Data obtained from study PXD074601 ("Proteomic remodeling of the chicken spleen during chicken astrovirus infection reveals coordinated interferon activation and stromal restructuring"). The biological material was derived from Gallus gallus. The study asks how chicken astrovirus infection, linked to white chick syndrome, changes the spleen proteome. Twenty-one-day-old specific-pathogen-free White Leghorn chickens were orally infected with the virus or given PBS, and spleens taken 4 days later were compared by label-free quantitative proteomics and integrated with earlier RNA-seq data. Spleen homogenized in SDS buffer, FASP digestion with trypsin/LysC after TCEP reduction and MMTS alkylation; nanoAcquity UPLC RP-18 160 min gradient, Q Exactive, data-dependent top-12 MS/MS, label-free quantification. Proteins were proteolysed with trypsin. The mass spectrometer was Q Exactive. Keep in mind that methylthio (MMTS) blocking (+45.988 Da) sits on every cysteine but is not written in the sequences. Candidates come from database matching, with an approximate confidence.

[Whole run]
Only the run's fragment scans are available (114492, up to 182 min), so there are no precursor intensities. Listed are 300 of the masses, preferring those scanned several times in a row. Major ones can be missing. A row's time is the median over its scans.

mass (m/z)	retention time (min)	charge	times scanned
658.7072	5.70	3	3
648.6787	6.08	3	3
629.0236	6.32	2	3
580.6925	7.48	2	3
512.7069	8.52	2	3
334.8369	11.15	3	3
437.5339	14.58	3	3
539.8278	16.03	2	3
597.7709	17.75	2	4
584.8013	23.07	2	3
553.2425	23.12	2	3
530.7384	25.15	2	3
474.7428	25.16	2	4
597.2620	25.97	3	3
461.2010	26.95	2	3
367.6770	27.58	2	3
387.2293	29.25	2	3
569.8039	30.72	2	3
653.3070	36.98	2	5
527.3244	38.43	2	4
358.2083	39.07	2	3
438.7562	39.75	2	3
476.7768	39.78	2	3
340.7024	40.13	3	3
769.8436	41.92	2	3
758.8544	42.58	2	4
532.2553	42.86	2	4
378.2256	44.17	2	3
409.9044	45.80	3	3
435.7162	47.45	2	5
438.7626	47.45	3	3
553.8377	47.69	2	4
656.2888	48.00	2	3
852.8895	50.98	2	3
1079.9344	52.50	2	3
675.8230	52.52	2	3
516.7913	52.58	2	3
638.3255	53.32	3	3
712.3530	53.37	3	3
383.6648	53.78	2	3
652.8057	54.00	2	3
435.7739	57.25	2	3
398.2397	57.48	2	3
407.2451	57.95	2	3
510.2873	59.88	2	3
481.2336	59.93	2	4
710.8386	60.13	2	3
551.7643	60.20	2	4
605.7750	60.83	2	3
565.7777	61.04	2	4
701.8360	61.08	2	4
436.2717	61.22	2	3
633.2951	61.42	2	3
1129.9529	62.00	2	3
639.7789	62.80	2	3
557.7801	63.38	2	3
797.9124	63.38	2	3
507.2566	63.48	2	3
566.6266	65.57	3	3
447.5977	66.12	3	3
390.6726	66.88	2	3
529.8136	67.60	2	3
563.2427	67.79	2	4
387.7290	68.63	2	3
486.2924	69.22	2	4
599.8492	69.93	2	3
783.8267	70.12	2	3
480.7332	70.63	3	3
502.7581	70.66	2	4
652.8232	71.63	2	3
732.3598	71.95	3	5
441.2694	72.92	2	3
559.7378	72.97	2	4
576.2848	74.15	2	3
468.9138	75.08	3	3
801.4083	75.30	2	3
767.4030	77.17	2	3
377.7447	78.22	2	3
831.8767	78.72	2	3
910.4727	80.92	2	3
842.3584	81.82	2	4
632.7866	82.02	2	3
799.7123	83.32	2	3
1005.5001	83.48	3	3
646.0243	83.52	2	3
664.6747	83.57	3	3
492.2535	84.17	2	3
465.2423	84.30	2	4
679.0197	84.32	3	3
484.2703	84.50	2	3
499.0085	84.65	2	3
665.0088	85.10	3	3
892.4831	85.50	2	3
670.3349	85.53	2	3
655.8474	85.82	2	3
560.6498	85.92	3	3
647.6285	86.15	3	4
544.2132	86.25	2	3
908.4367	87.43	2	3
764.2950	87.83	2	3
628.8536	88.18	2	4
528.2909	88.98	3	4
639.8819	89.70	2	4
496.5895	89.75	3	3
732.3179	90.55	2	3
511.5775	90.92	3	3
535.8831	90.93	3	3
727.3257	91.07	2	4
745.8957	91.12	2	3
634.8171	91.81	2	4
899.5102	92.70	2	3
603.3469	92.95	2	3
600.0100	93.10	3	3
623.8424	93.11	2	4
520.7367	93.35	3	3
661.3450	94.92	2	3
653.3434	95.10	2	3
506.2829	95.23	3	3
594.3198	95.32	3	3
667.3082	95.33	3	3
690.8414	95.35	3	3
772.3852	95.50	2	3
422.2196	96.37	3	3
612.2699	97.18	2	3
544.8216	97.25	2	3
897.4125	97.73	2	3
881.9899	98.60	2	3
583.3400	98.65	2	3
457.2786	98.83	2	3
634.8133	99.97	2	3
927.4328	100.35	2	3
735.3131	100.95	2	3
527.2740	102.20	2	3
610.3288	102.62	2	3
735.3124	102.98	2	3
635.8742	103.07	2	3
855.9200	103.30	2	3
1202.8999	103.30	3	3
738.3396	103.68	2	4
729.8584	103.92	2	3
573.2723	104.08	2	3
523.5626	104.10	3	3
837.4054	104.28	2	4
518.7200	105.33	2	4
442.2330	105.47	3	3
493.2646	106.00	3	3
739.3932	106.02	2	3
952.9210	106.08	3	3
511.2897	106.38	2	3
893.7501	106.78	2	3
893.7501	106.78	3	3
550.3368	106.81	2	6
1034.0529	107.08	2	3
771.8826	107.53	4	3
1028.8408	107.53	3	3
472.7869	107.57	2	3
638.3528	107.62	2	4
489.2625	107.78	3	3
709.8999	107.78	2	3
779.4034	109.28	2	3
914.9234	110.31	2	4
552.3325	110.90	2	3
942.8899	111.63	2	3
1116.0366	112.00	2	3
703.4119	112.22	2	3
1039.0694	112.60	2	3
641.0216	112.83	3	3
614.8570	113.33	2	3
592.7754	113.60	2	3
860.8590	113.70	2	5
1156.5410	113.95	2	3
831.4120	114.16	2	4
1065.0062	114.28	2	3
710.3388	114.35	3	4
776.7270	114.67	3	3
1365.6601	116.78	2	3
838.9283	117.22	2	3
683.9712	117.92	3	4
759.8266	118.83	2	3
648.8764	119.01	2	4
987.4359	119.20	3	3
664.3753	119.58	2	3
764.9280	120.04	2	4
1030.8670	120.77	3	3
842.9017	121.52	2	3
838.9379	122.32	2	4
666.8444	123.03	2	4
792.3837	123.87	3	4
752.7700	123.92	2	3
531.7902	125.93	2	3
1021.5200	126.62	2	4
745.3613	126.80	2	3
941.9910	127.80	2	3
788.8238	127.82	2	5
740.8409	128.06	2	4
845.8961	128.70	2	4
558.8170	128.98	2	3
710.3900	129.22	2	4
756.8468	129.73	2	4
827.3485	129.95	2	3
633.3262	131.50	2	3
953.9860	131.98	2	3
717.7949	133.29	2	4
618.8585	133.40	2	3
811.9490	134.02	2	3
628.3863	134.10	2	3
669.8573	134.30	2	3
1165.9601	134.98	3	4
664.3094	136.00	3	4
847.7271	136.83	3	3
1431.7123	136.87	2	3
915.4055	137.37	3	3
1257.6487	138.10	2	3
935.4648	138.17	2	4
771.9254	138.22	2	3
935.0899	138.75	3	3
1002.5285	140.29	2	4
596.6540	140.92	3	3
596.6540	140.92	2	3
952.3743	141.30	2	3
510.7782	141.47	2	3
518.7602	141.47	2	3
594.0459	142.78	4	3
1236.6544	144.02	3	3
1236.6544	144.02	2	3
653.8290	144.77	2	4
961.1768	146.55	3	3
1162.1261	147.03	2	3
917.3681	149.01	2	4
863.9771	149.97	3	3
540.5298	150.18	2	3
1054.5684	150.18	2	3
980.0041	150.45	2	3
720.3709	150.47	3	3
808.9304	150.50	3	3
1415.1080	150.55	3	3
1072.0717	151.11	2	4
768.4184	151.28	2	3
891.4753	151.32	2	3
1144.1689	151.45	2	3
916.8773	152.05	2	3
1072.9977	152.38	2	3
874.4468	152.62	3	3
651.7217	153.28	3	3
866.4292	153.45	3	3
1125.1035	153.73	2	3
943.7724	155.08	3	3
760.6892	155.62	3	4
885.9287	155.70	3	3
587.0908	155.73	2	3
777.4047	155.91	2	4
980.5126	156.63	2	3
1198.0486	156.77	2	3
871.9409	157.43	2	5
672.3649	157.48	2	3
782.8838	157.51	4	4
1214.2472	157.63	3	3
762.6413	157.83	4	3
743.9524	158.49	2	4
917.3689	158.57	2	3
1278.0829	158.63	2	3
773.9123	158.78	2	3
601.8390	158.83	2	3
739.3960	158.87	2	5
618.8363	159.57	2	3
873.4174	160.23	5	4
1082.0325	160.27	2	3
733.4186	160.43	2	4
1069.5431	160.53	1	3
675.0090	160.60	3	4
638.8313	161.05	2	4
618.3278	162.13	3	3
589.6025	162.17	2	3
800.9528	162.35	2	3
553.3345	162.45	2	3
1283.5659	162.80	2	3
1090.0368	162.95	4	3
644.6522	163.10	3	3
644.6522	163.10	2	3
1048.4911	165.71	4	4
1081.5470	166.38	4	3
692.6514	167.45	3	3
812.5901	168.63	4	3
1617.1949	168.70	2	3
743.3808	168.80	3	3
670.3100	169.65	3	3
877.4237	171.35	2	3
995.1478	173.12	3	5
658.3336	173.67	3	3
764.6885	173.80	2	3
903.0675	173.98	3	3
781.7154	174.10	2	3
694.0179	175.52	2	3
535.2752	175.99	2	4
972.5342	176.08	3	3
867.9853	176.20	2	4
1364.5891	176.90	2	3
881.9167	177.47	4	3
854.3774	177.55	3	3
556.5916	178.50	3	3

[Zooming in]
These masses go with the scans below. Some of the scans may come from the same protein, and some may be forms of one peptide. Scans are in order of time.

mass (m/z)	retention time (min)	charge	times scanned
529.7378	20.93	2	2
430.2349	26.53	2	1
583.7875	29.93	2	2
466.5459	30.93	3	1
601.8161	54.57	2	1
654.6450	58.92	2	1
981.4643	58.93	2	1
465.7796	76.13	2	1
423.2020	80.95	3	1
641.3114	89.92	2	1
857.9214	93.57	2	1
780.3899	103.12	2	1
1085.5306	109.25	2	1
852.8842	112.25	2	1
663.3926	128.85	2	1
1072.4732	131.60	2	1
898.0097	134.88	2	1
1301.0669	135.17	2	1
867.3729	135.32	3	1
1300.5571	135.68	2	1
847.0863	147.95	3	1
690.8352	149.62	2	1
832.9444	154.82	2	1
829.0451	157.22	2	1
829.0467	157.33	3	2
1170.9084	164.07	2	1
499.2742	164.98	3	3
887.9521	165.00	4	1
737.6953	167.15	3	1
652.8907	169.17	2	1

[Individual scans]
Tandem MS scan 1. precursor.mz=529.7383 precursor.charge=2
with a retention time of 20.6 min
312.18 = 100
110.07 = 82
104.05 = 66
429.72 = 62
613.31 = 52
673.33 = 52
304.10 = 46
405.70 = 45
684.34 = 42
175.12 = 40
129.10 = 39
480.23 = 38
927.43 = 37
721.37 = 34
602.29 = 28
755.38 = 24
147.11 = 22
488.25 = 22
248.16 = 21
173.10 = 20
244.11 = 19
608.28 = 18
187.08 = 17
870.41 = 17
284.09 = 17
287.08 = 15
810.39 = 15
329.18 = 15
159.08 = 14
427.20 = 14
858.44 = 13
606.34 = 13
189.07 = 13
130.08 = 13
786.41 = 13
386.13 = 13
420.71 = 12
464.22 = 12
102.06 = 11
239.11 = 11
Peak assignments: y1 +R 175.12; y2 +H 312.18; y5 +SVD 613.31; y6 +A 684.34; y7 +A 755.38; y8 +D 870.41; y9 +G 927.43; y9++ 464.22; b2 +MG 189.07; b3 +D 304.10; y8-NH3++ 427.20; int(AASV) 329.18; imm. M 104.05; imm. H 110.07
What it could be:
1. MGDAASVDHR (confident)
Source protein: Formin binding protein 1 (FNBP1, A0A8V1A961)

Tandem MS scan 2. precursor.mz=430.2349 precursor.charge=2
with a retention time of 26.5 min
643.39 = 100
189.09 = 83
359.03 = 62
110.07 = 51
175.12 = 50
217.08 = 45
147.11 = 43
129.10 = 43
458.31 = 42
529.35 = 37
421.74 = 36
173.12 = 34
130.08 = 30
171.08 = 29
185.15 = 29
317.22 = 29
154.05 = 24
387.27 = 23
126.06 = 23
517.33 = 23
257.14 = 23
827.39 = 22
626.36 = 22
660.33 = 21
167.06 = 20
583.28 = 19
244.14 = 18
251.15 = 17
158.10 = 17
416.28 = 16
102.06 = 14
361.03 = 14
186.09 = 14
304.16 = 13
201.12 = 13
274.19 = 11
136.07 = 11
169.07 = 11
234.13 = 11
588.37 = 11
Peak assignments: y1 +R 175.12; y2 +V 274.19; y3 +L 387.27; y4 +A 458.31; y5 +A 529.35; y6 +N 643.39; b2 +SE 217.08; y6-NH3 626.36; a2 189.09; imm. E 102.06
What it could be:
1. SENAALVR (confident)
Source protein: Molecule interacting with CasL protein 1 (MICAL1, Q5F3F3)

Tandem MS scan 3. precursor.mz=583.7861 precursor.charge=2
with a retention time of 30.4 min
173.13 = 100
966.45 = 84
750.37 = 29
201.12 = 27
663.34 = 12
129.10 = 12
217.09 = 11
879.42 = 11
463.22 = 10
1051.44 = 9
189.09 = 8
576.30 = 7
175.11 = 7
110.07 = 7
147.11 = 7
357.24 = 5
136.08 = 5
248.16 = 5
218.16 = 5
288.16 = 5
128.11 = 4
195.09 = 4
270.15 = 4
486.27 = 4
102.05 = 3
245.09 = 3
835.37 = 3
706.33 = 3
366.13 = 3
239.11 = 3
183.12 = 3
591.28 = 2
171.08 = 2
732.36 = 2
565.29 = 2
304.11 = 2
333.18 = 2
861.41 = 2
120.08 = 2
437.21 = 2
Peak assignments: y4 463.22; y6 +SL 663.34; y7 +S 750.37; y8 +E 879.42; y9 +S 966.45; b2 +TV 201.12; y7-H2O 732.36; y8-H2O 861.41; b3-H2O 270.15; a2 173.13; int(SES) 304.11; imm. E 102.05
What it could be:
1. TVSESSLSNSR (confident)
Source protein: Formin binding protein 1 (FNBP1, A0A8V1A961)

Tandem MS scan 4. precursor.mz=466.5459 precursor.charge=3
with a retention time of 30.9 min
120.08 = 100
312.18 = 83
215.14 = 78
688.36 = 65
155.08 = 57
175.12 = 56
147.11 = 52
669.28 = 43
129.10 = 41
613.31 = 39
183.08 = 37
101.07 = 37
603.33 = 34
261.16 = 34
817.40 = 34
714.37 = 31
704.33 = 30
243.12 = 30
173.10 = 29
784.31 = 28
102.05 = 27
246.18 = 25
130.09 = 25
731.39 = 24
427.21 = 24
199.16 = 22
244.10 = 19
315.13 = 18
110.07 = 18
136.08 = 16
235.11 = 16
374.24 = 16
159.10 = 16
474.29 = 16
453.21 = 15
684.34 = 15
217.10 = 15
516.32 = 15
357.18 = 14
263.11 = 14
Against scan 1, the neutral mass is about 339.15 Da heavier. Recurring here: that scan's y1, y2, y5 and y6.
Peak assignments: y1 +R 175.12; y2 +H 312.18; y3 +D 427.21; y5 +SV 613.31; y6 +A 684.34; imm. Q 101.07; imm. H 110.07
What it could be:
1. NPQMGDAASVDHR (probable)
Source protein: Formin binding protein 1 (FNBP1, A0A8V1A961)

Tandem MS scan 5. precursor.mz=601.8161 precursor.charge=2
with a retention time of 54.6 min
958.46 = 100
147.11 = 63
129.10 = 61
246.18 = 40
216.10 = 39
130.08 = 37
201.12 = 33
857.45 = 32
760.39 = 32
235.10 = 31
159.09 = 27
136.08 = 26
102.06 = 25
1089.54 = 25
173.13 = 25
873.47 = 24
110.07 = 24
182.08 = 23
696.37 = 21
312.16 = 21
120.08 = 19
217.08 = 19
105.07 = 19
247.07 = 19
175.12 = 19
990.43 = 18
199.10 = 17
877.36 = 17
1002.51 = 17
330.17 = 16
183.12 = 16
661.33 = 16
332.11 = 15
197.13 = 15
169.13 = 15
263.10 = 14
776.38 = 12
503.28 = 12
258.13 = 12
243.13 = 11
Peak assignments: y1 +K 147.11; y4 +NIE 503.28; y6 +EQ 760.39; y7 +L 873.47; y8 +E 1002.51; y9 +S 1089.54; b3 +LSE 330.17; b3-H2O 312.16; a2 173.13; imm. E 102.06
What it could be:
1. LSELEQNIEK (confident)
Source protein: Formin binding protein 1 (FNBP1, A0A8V1A961)

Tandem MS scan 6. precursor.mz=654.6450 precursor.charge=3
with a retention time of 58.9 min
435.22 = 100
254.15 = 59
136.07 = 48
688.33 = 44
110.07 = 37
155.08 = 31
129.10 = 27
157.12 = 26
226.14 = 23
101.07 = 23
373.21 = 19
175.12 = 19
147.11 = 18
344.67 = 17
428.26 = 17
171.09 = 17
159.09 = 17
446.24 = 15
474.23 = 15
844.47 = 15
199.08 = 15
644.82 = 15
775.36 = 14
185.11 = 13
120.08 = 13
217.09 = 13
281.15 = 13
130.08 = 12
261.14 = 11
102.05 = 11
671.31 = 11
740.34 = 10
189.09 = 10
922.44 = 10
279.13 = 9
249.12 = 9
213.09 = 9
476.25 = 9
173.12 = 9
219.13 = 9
Peak assignments: y4 476.25; y6 +PD 688.33; y6++ 344.67; y7 +S 775.36; y6-NH3 671.31; b6-H2O 740.34; a2 189.09; imm. Q 101.07; imm. H 110.07; imm. Y 136.07
What it could be:
1. ESIYQHLSQTSPDNTNK (possible)
Source protein: Molecule interacting with CasL protein 1 (MICAL1, Q5F3F3), if the peptide is right

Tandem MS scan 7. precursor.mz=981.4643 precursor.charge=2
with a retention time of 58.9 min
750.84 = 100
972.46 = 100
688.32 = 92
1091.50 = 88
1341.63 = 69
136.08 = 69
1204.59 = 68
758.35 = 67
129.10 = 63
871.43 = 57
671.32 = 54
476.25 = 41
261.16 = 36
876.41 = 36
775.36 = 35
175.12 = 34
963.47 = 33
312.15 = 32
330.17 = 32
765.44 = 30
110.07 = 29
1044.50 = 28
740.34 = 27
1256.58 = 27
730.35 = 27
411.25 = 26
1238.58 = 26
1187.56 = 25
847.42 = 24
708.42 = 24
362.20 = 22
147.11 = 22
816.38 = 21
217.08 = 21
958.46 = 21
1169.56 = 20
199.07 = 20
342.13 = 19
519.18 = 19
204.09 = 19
Peak assignments: y1 +K 147.11; y2 +N 261.16; y3 +T 362.20; y4 +N 476.25; y6 +PD 688.32; y7 +S 775.36; y8 +T 876.41; y10 +SQ 1091.50; y11 +L 1204.59; y12 +H 1341.63; y12++ 671.32; b2 +ES 217.08; b3 +I 330.17; b6 +YQH 758.35; b7 +L 871.43; b8 +S 958.46; b10 +QT 1187.56; y1-H2O 129.10; b2-H2O 199.07; b3-H2O 312.15; b6-H2O 740.34; b10-H2O 1169.56; b11-H2O 1256.58; a6 730.35; parent-H2O++ 972.46; imm. H 110.07; imm. Y 136.08
What it could be:
1. ESIYQHLSQTSPDNTNK (confident)
Source protein: Molecule interacting with CasL protein 1 (MICAL1, Q5F3F3)

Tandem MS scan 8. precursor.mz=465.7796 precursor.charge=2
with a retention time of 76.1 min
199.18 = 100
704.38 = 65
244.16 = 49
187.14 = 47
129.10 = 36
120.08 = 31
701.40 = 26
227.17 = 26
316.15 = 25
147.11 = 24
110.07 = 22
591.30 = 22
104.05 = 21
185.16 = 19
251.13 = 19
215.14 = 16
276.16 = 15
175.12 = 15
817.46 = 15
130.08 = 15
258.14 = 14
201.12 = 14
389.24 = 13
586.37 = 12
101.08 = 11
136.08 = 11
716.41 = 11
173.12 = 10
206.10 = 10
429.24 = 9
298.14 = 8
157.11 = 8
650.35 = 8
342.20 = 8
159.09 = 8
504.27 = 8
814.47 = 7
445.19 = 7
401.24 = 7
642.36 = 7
Peak assignments: y1 +K 147.11; y2 +E 276.16; y3 +L 389.24; y4 +D 504.27; y5 +S 591.30; y6 +L 704.38; y7 +I 817.46; b2 +II 227.17; y2-H2O 258.14; a2 199.18; int(LSD-H2O) 298.14; int(LSD) 316.15; int(ILSD) 429.24; int(SDLE) 445.19
What it could be:
1. IILSDLEK (confident)
Source protein: Molecule interacting with CasL protein 1 (MICAL1, Q5F3F3)

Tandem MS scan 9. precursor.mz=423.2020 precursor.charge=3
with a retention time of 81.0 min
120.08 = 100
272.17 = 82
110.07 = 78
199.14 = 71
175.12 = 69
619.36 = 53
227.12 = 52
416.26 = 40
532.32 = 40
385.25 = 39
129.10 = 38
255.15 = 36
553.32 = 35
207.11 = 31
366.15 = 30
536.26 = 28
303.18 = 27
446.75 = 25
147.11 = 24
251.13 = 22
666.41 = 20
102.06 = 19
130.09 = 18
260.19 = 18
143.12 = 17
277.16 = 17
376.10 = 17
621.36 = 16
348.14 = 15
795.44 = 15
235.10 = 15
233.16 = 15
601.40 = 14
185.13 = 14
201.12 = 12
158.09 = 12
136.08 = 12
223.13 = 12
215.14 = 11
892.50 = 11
Peak assignments: y1 +R 175.12; y3 +AG 303.18; y4 +L 416.26; y5 +H 553.32; y5++ 277.16; y6 +L 666.41; y7 +E 795.44; y8 +P 892.50; y8++ 446.75; b3 +PEC 376.10; y1-NH3 158.09; imm. E 102.06; imm. H 110.07
What it could be:
1. PECPELHLAGR (confident)
Source protein: Nei like DNA glycosylase 1 (NEIL1, A0A8V0ZC51)

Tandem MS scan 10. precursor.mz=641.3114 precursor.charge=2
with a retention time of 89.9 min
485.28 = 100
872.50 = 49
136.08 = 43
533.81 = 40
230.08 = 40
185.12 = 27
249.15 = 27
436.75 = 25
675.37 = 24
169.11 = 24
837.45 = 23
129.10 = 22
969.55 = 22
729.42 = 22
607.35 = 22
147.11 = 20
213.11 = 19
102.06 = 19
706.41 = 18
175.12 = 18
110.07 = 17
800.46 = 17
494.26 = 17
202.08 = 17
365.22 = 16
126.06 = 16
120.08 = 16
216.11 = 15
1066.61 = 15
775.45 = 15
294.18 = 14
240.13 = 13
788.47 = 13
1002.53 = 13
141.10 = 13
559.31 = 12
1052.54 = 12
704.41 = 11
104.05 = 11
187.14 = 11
Peak assignments: y1 +K 147.11; y2 +F 294.18; y3 +A 365.22; y4 +E 494.26; y5 +I 607.35; y6 +V 706.41; y7 +M 837.45; y9 +SQ 1052.54; b2 +ND 230.08; a2 202.08; imm. E 102.06; imm. M 104.05; imm. F 120.08
What it could be:
1. NDSQMVIEAFK (confident)
Source protein: Formin binding protein 1 (FNBP1, A0A8V1A961)
Probable second peptide in the scan: VLPPPAGYVPIR/2 at m/z 639.88, with y6 704.41; y7 775.45; y8 872.50; y9 969.55; y10 1066.61

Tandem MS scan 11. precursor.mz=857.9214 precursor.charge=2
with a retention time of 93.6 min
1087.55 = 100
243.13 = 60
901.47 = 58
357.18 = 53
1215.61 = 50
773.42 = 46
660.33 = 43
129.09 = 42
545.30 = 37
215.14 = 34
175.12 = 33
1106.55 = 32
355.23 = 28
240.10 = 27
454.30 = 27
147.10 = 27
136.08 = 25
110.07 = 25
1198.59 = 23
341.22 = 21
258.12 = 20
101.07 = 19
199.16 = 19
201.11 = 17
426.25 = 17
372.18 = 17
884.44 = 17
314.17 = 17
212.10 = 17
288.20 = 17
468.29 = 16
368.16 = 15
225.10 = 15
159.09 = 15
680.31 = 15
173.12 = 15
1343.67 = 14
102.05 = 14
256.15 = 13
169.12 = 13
Peak assignments: y1 +R 175.12; y2 +L 288.20; y4 +QE 545.30; y5 +D 660.33; y6 +L 773.42; y7 +Q 901.47; y8 +W 1087.55; y9 +Q 1215.61; y10 +Q 1343.67; b2 +LE 243.13; b3 +E 372.18; y7-NH3 884.44; y9-NH3 1198.59; a2 215.14; int(QLD) 357.18; imm. Q 101.07; imm. E 102.05; imm. W 159.09
What it could be:
1. LEEQQWQLDQELR (confident)
Source protein: Molecule interacting with CasL protein 1 (MICAL1, Q5F3F3)

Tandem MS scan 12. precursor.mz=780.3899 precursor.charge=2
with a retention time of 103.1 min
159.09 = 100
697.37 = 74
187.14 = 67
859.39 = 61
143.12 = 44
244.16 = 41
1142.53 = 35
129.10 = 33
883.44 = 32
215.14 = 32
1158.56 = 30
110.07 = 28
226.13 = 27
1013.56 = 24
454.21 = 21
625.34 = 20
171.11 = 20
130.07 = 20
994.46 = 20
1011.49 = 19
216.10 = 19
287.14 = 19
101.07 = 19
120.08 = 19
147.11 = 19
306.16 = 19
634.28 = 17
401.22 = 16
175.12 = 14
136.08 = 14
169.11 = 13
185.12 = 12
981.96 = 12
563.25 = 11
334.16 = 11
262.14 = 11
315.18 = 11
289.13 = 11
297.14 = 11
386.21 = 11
Peak assignments: y1 +K 147.11; y7 697.37; y9 +GE 883.44; y10 +Q 1011.49; y11 +F 1158.56; b2 +TI 215.14; b3 +W 401.22; y10-NH3 994.46; int(PGPMA) 454.21; imm. Q 101.07; imm. F 120.08; imm. W 159.09
What it could be:
1. TIWFQGEPGPMAPK selected as M+1 (probable)
Source protein: Nei like DNA glycosylase 1 (NEIL1, A0A8V0ZC51)

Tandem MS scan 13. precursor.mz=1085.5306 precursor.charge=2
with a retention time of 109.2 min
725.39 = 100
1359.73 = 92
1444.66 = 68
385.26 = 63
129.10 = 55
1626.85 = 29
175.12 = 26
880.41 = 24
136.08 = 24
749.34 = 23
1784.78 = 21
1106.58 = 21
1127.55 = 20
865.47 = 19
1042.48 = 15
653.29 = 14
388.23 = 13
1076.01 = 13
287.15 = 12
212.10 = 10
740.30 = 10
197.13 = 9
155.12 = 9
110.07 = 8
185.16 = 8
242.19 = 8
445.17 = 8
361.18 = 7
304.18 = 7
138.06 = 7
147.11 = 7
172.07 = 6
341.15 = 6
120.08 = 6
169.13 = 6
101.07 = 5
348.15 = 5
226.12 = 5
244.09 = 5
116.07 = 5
Peak assignments: y1 +R 175.12; y3 +PI 385.26; y6 +PQD 725.39; y9 +AMD 1042.48; b2 +FR 304.18; b7 865.47; b9 +FD 1127.55; b12 +AMD 1444.66; b15 +PQD 1784.78; b2-NH3 287.15; parent-H2O++ 1076.01; int(PQ) 226.12; int(QD) 244.09; int(DPQ) 341.15; imm. Q 101.07; imm. H 110.07; imm. F 120.08
What it could be:
1. FRPHLVDFDAMDPQDPIR selected as M+1 (probable)
Source protein: Molecule interacting with CasL protein 1 (MICAL1, Q5F3F3)

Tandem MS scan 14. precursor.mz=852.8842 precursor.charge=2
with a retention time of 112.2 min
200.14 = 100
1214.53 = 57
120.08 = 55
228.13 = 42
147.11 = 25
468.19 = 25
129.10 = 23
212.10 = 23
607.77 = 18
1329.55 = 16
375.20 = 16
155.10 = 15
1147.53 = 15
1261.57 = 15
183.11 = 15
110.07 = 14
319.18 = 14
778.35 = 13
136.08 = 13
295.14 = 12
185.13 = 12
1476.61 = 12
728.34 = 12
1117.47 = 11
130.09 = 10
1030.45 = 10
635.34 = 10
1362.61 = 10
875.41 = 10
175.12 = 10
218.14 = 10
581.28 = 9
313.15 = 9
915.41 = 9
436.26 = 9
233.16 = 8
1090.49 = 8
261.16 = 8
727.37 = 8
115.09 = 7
Peak assignments: y1 +K 147.11; y4 +AAF 436.26; y8 915.41; y9 +D 1030.45; y10 +S 1117.47; y11 +P 1214.53; y11++ 607.77; y12 +D 1329.55; y13 +F 1476.61; b2 +NL 228.13; b3 +F 375.20; y1-NH3 130.09; a2 200.14; int(LF-CO) 233.16; int(LF) 261.16; imm. F 120.08; imm. Y 136.08
What it could be:
1. NLFDPSDSDNYAAFK selected as M+1 (confident)
Source protein: Nei like DNA glycosylase 1 (NEIL1, A0A8V0ZC51)

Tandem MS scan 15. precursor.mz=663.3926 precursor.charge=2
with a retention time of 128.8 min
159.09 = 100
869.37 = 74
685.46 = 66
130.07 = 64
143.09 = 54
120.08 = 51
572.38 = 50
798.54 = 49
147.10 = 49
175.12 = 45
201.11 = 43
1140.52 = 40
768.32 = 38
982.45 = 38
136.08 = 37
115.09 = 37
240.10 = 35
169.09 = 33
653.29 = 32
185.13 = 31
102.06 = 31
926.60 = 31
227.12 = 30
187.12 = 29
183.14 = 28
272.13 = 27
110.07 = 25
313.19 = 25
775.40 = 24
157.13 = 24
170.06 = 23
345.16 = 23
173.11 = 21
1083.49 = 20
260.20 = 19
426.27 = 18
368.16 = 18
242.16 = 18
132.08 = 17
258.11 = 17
Peak assignments: y2 +LK 260.20; y5 +AQL 572.38; y6 +L 685.46; y7 +I 798.54; y8 +Q 926.60; a2 115.09; imm. E 102.06
What it could be:
1. AAEQQILAQLLK (probable)
Source protein: Molecule interacting with CasL protein 1 (MICAL1, Q5F3F3)

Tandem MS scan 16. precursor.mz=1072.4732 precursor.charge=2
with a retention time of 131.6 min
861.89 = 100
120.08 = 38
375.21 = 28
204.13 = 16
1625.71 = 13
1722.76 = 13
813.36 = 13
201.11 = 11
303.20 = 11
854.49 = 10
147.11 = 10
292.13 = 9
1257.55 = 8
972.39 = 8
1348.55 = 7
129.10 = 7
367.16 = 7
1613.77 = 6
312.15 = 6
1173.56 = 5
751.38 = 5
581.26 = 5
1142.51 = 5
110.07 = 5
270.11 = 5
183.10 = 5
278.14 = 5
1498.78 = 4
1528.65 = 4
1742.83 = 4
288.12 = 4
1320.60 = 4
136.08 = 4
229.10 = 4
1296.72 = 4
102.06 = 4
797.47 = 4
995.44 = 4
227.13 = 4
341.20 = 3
Peak assignments: y1 +K 147.11; y3 +PM 375.21; y6 +FTQ 751.38; y8 +ED 995.44; y9 +F 1142.51; y10 +D 1257.55; y13 +GDV 1528.65; y14 +P 1625.71; y14++ 813.36; y15 +P 1722.76; y15++ 861.89; b3 +SGF 292.13; y1-H2O 129.10; int(PM) 229.10; int(PGD) 270.11; int(PPGD) 367.16; int(PPGDVD) 581.26; imm. E 102.06; imm. F 120.08
What it could be:
1. SGFEPPGDVDFEDFTQPMK selected as M+1 (confident)
Source protein: Formin binding protein 1 (FNBP1, A0A8V1A961)

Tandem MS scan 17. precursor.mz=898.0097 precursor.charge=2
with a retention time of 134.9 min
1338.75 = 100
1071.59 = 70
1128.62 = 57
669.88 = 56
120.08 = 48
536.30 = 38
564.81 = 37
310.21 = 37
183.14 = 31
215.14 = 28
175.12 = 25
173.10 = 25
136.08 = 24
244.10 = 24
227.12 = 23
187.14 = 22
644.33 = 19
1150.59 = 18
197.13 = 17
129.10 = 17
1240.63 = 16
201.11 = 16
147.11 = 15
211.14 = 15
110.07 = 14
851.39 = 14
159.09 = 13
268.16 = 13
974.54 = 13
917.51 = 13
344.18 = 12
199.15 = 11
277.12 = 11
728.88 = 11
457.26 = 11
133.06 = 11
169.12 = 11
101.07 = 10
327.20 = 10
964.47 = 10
Peak assignments: y1 +R 175.12; y8 917.51; y9 +G 974.54; y10 +P 1071.59; y10++ 536.30; y11 +G 1128.62; y11++ 564.81; y13 +PL 1338.75; y13++ 669.88; b2 +LT 215.14; b4 +LE 457.26; b2-H2O 197.13; b3-H2O 310.21; int(PL) 211.14; int(TLE) 344.18; imm. Q 101.07; imm. F 120.08
What it could be:
1. LTLEPLGPGPSQALVFR (probable)
Source protein: Nei like DNA glycosylase 1 (NEIL1, A0A8V0ZC51)

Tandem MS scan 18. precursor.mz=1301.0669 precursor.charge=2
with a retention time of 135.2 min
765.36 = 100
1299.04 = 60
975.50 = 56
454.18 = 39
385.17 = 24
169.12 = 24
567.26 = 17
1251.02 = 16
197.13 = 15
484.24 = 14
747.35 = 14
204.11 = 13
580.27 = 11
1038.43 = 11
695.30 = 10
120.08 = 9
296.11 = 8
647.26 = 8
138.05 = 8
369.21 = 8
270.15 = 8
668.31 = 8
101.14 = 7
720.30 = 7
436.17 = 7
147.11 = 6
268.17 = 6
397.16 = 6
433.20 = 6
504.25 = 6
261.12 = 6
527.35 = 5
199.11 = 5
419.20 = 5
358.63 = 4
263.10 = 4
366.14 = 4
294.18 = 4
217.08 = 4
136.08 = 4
Peak assignments: y1 +K 147.11; y2 +C 296.11; y4 +GT 454.18; y5 +I 567.26; y6 +T 668.31; y7 +P 765.36; y9 +PL 975.50; y22++ 1251.02; b2 +VP 197.13; b3 +A 268.17; b4 +T 369.21; b5 +D 484.24; y4-H2O 436.17; int(PT) 199.11; int(TD) 217.08; int(DF) 263.10; int(PAT) 270.15; int(PATD) 385.17; imm. F 120.08
What it could be:
1. VPATDFDDEFDDEEPLPTIGTCK selected as M+1 (probable)
Source protein: Formin binding protein 1 (FNBP1, A0A8V1A961)

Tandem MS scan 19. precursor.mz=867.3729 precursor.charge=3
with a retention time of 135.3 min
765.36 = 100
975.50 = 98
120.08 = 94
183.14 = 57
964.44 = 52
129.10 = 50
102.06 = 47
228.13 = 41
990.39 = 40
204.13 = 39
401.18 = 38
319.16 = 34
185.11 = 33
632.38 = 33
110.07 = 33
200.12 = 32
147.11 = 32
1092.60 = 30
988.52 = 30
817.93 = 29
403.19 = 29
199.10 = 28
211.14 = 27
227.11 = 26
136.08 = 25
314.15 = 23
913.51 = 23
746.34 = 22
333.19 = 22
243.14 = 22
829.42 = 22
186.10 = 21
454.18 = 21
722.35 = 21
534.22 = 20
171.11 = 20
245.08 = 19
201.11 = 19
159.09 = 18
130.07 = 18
Peak assignments: y1 +K 147.11; y4 +GTC 454.18; y7 +PTI 765.36; y9 +PL 975.50; b7 746.34; b9 +DE 990.39; y1-H2O 129.10; imm. E 102.06; imm. F 120.08
What it could be:
1. VPATDFDDEFDDEEPLPTIGTCK (probable)
Source protein: Formin binding protein 1 (FNBP1, A0A8V1A961)

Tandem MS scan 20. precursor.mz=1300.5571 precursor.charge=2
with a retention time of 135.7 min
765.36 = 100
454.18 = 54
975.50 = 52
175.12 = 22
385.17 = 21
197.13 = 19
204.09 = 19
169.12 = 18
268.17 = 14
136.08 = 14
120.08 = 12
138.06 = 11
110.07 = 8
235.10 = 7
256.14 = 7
The same neutral mass as scan 19, at another charge and at about the same time. Shared peaks include that scan's y4, y7 and y9.
Peak assignments: y4 454.18; y7 +PTI 765.36; y9 +PL 975.50; b2 +VP 197.13; b3 +A 268.17; int(PATD) 385.17; imm. F 120.08
What it could be:
1. VPATDFDDEFDDEEPLPTIGTCK (possible)
Source protein: Formin binding protein 1 (FNBP1, A0A8V1A961), if the peptide is right

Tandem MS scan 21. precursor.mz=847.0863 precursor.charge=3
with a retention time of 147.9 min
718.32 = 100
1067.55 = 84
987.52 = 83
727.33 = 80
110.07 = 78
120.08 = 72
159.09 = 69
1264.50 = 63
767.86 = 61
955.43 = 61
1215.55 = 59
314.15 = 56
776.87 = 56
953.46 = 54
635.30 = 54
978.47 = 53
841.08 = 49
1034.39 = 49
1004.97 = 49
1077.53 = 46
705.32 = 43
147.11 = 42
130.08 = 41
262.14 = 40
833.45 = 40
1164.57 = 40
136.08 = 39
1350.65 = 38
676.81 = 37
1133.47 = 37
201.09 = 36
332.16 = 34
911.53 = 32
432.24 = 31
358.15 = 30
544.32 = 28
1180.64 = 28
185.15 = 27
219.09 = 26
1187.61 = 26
Peak assignments: y1 +K 147.11; y2 +D 262.14; y4 +AV 432.24; y9 987.52; y11 +TV 1187.61; y19++ 1077.53; b8 953.46; b10 +LC 1215.55; b11++ +H 676.81; b12++ +T 727.33; b13++ +V 776.87; b16++ +PME 955.43; b17++ +V 1004.97; b12-H2O++ 718.32; b13-H2O++ 767.86; parent-H2O+++ 841.08; imm. H 110.07
What it could be:
1. RDNPDLLELCHTVPMEVVAVDK (confident)
Source protein: Nei like DNA glycosylase 1 (NEIL1, A0A8V0ZC51)
Probable second peptide in the scan: MSLVMVCYSPDFEK/2 at m/z 847.87, with b3 332.16; y5 635.30; y8 1034.39; y9 1133.47; y10 1264.50

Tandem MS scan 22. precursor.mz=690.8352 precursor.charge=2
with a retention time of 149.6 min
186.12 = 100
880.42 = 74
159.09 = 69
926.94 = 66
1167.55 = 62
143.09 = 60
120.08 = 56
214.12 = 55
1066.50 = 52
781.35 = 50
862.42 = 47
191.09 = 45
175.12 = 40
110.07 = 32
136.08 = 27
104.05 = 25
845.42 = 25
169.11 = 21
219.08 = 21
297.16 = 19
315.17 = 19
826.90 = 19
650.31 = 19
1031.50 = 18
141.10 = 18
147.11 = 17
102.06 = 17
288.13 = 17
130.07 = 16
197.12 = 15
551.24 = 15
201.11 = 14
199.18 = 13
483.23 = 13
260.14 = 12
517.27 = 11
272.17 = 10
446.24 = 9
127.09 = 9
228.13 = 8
Peak assignments: y1 +R 175.12; y4 +NLC 551.24; y5 +V 650.31; y6 +M 781.35; y7 +V 880.42; y8 +W 1066.50; y9 +T 1167.55; b2 +NV 214.12; b3-H2O 297.16; b4-H2O 483.23; a2 186.12; int(NL) 228.13; int(TW-CO) 260.14; int(TW) 288.13; imm. M 104.05; imm. W 159.09
What it could be:
1. NVTWVMVNLCR (confident)
Source protein: Importin subunit alpha (RCJMB04_6g17, Q5ZLF7)

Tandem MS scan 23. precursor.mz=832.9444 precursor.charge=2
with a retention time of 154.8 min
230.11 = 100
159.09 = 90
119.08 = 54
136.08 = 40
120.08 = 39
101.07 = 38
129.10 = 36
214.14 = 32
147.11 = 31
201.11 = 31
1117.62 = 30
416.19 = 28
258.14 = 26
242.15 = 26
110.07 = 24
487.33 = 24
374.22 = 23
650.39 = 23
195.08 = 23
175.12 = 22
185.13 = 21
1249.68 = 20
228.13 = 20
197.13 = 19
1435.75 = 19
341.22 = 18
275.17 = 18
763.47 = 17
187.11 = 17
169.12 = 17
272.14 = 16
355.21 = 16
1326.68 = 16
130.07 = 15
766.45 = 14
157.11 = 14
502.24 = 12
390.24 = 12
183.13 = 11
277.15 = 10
Peak assignments: y1 +K 147.11; y2 +Q 275.17; y4 +LV 487.33; y5 +Y 650.39; y6 +L 763.47; y10 1249.68; y11 +W 1435.75; b2 +TQ 230.11; b3 +W 416.19; int(LVQ) 341.22; int(LLY) 390.24; imm. Q 101.07; imm. Y 136.08; imm. W 159.09
What it could be:
1. TQWMNQLLYLVQK (confident)
Source protein: Molecule interacting with CasL protein 1 (MICAL1, Q5F3F3)

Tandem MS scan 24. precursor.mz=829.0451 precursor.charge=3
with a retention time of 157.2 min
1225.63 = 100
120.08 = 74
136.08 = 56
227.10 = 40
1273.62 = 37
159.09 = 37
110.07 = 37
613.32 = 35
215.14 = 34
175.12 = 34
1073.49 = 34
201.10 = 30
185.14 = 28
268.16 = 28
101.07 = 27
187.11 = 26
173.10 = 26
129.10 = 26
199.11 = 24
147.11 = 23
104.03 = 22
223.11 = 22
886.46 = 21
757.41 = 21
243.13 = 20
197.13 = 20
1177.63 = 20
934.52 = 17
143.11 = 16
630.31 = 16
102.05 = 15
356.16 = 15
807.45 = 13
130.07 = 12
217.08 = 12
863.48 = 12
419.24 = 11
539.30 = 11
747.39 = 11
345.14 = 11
Peak assignments: y1 +R 175.12; y4 +LNH 539.30; y6 +FA 757.41; y7 +E 886.46; y10 +PEL 1225.63; y10++ 613.32; a1 102.05; imm. H 110.07; imm. F 120.08; imm. Y 136.08
What it could be:
1. EAANFSTNYCLPELEFALNHR (probable)
Source protein: Molecule interacting with CasL protein 1 (MICAL1, Q5F3F3)

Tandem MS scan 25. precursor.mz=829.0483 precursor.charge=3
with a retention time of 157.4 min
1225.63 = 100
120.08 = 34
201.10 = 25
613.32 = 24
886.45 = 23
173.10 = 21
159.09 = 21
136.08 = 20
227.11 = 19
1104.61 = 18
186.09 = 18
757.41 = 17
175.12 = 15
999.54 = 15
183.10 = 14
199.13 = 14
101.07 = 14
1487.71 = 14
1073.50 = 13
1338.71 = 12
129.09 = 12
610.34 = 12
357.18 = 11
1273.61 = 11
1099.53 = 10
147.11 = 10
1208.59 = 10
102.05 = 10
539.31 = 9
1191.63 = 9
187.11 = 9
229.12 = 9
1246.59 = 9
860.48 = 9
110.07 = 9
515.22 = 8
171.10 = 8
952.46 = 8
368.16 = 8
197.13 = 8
The same precursor as scan 24 and at about the same time. Recurring here: scan 24's y1, y4, y6, y7, y10 and y10++.
Peak assignments: y1 +R 175.12; y4 +LNH 539.31; y5 +A 610.34; y6 +F 757.41; y7 +E 886.45; y8 +L 999.54; y10 +PE 1225.63; y10++ 613.32; y11 +L 1338.71; y12 +C 1487.71; y10-NH3 1208.59; b4-H2O 368.16; b5-H2O 515.22; a1 102.05; imm. H 110.07; imm. F 120.08; imm. Y 136.08
What it could be:
1. EAANFSTNYCLPELEFALNHR (probable)
Source protein: Molecule interacting with CasL protein 1 (MICAL1, Q5F3F3)

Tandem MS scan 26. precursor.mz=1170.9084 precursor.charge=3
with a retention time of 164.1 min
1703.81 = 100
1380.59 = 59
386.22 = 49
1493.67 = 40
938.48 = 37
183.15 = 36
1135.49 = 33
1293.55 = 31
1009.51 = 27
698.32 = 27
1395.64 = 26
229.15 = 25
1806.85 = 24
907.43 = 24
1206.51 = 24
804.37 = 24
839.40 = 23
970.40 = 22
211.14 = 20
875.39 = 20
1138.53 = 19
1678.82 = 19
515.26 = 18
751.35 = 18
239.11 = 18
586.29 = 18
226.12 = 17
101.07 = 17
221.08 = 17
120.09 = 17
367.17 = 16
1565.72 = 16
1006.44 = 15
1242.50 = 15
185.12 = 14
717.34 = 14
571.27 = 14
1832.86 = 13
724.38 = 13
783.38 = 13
Peak assignments: y3 +PNR 386.22; y4 +E 515.26; y5 +A 586.29; y6 +M 717.34; y7 +S 804.37; y8 +A 875.39; y9 +M 1006.44; y10 +E 1135.49; y11 +A 1206.51; y12 +S 1293.55; y13 +S 1380.59; y14 +L 1493.67; y16 +PI 1703.81; b2 +TH 239.11; b3 +Q 367.17; b6 +LML 724.38; b7 +D 839.40; b8 +V 938.48; b9 +A 1009.51; b12 +EQE 1395.64; b12++ 698.32; b14++ +LG 783.38; b15 +I 1678.82; y17-H2O++ 907.43; int(PI-CO) 183.15; int(PI) 211.14; int(QP) 226.12; imm. Q 101.07
What it could be:
1. THQLMLDVAEQELGIQPILSSAEMASMAEPNR selected as M+1 (confident)
Source protein: Molecule interacting with CasL protein 1 (MICAL1, Q5F3F3)

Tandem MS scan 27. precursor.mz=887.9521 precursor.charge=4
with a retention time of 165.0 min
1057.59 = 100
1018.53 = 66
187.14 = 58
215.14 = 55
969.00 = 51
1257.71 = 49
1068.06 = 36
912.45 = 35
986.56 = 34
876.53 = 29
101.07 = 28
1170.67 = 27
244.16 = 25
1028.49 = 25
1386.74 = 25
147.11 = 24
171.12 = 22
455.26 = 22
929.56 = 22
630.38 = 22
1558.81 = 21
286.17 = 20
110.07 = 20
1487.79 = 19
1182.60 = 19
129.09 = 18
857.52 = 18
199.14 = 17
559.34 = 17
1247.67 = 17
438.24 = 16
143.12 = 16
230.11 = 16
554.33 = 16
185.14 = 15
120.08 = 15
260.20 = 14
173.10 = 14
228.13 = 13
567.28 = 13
Peak assignments: y1 +K 147.11; y8 876.53; y11 +SHF 1247.67; y16++ 912.45; y17++ +L 969.00; y18++ +V 1018.53; y19++ +V 1068.06; y21++ +TQ 1182.60; b3 +AVG 228.13; b5 +NI 455.26; b6 +V 554.33; b5-NH3 438.24; a2 143.12; imm. H 110.07; imm. F 120.08
What it could be:
1. AVGNIVTGTDEQTQVVLNCEALSHFPALLTHPK (probable)
Source protein: Importin subunit alpha (RCJMB04_6g17, Q5ZLF7)

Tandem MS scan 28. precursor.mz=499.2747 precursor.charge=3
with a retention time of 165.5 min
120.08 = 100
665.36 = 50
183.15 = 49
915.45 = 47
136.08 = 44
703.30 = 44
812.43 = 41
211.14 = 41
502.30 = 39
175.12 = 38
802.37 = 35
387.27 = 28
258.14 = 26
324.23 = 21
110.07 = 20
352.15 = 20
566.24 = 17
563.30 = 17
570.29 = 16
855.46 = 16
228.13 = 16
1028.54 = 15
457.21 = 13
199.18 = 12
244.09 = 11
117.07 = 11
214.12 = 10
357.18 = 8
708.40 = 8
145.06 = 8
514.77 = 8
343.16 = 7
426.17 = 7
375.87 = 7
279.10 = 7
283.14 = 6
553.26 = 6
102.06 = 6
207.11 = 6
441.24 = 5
Peak assignments: y1 +R 175.12; y4 +CLE 566.24; y5 +H 703.30; y5++ 352.15; y6 +V 802.37; y7 +L 915.45; y8 +I 1028.54; y8++ 514.77; y9++ +P 563.30; b2 +SG 145.06; b3 +I 258.14; int(ILP) 324.23; imm. E 102.06; imm. H 110.07
What it could be:
1. SGILPILVHCLER (confident)
Source protein: Importin subunit alpha (RCJMB04_6g17, Q5ZLF7)

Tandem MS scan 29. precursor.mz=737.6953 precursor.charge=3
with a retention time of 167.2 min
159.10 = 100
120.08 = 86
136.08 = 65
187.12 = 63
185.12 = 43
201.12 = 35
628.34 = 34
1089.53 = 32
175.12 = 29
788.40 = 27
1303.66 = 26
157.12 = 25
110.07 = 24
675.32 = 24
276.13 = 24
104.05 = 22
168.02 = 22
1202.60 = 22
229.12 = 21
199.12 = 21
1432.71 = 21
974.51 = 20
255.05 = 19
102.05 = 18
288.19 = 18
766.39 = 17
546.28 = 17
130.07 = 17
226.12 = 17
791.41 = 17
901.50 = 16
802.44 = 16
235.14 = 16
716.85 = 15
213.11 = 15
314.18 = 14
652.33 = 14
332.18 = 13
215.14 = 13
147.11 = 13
Peak assignments: y1 +R 175.12; y4 +HYA 546.28; y5 +E 675.32; y6 +L 788.40; y8 +SV 974.51; y9 +D 1089.53; y10 +L 1202.60; y11 +T 1303.66; y11++ 652.33; y12 +E 1432.71; y12++ 716.85; y13++ +V 766.39; b3-H2O 226.12; imm. E 102.05; imm. H 110.07; imm. Y 136.08
What it could be:
1. VSGSWYVETLDSVLEHYAR (confident)
Source protein: Caspase 9 (A0A8V0ZGA5)

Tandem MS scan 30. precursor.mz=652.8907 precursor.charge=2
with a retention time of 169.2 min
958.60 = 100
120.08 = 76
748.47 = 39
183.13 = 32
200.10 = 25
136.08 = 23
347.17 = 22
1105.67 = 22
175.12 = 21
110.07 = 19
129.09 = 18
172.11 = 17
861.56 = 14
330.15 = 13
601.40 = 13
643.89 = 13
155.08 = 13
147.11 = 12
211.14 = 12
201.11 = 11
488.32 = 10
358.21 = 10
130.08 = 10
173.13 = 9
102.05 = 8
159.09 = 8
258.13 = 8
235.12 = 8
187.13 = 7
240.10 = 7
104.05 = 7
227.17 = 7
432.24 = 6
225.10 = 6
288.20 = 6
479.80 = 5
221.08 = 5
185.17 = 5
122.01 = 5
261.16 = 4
Peak assignments: y1 +R 175.12; y2 +L 288.20; y4 +SI 488.32; y5 +L 601.40; y6 +F 748.47; y7 +I 861.56; y8 +P 958.60; y8++ 479.80; y9 +F 1105.67; b2 +QA 200.10; b3 +F 347.17; b3-NH3 330.15; a2 172.11; parent-H2O++ 643.89; int(PI) 211.14; int(IL) 227.17; int(IF) 261.16; int(FPI) 358.21; imm. F 120.08
What it could be:
1. QAFPIFLSILR (confident)
Source protein: Caspase 9 (A0A8V0ZGA5)

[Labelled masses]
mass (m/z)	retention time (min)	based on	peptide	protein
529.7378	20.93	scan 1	MGDAASVDHR	FNBP1
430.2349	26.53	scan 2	SENAALVR	MICAL1
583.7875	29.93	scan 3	TVSESSLSNSR	FNBP1
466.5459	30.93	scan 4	NPQMGDAASVDHR	FNBP1
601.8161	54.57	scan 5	LSELEQNIEK	FNBP1
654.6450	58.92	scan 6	ESIYQHLSQTSPDNTNK (uncertain)	MICAL1, if the peptide is right
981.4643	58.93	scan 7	ESIYQHLSQTSPDNTNK	MICAL1
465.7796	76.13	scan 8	IILSDLEK	MICAL1
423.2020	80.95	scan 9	PECPELHLAGR	NEIL1
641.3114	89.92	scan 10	NDSQMVIEAFK	FNBP1
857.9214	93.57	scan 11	LEEQQWQLDQELR	MICAL1
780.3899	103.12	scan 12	TIWFQGEPGPMAPK selected as M+1	NEIL1
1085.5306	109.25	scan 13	FRPHLVDFDAMDPQDPIR selected as M+1	MICAL1
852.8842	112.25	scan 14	NLFDPSDSDNYAAFK selected as M+1	NEIL1
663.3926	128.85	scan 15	AAEQQILAQLLK	MICAL1
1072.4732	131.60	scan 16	SGFEPPGDVDFEDFTQPMK selected as M+1	FNBP1
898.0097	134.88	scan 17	LTLEPLGPGPSQALVFR	NEIL1
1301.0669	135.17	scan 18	VPATDFDDEFDDEEPLPTIGTCK selected as M+1	FNBP1
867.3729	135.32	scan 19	VPATDFDDEFDDEEPLPTIGTCK	FNBP1
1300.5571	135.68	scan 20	VPATDFDDEFDDEEPLPTIGTCK (uncertain)	FNBP1, if the peptide is right
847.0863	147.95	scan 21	RDNPDLLELCHTVPMEVVAVDK	NEIL1
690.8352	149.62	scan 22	NVTWVMVNLCR	Importin subunit alpha (Q5ZLF7)
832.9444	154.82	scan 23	TQWMNQLLYLVQK	MICAL1
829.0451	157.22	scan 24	EAANFSTNYCLPELEFALNHR	MICAL1
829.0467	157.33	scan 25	EAANFSTNYCLPELEFALNHR	MICAL1
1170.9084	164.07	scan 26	THQLMLDVAEQELGIQPILSSAEMASMAEPNR selected as M+1	MICAL1
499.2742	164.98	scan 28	SGILPILVHCLER	Importin subunit alpha (Q5ZLF7)
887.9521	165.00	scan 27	AVGNIVTGTDEQTQVVLNCEALSHFPALLTHPK	Importin subunit alpha (Q5ZLF7)
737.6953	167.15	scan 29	VSGSWYVETLDSVLEHYAR	Caspase 9 (A0A8V0ZGA5)
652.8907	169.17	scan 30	QAFPIFLSILR	Caspase 9 (A0A8V0ZGA5)

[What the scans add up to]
- Scans 1, 3, 4, 5, 10, 16, 18 and 19: 7 peptides of Formin binding protein 1 (FNBP1, A0A8V1A961). These scans cover residues 263-292, 294-304, 476-498 and 565-587 of its 648 residues. Scan 20 may belong here too.
- Scans 2, 7, 8, 11, 13, 15, 23, 24, 25 and 26: 9 peptides of Molecule interacting with CasL protein 1 (MICAL1, Q5F3F3). These scans cover residues 339-359, 375-382, 440-456, 551-600, 891-898, 1049-1061, 1081-1093 and 1109-1120 of its 1142 residues. Scan 6 may belong here too.
- Scans 9, 12, 14, 17 and 21: 5 peptides of Nei like DNA glycosylase 1 (NEIL1, A0A8V0ZC51). These scans cover residues 32-42, 88-104, 245-281 and 302-315 of its 412 residues.
- Scans 22, 27 and 28: 3 peptides of Importin subunit alpha (RCJMB04_6g17, Q5ZLF7). These scans cover residues 113-125, 219-229 and 307-339 of its 521 residues.
- Scans 29 and 30: 2 peptides of Caspase 9 (A0A8V0ZGA5). These scans cover residues 123-133 and 417-435 of its 475 residues.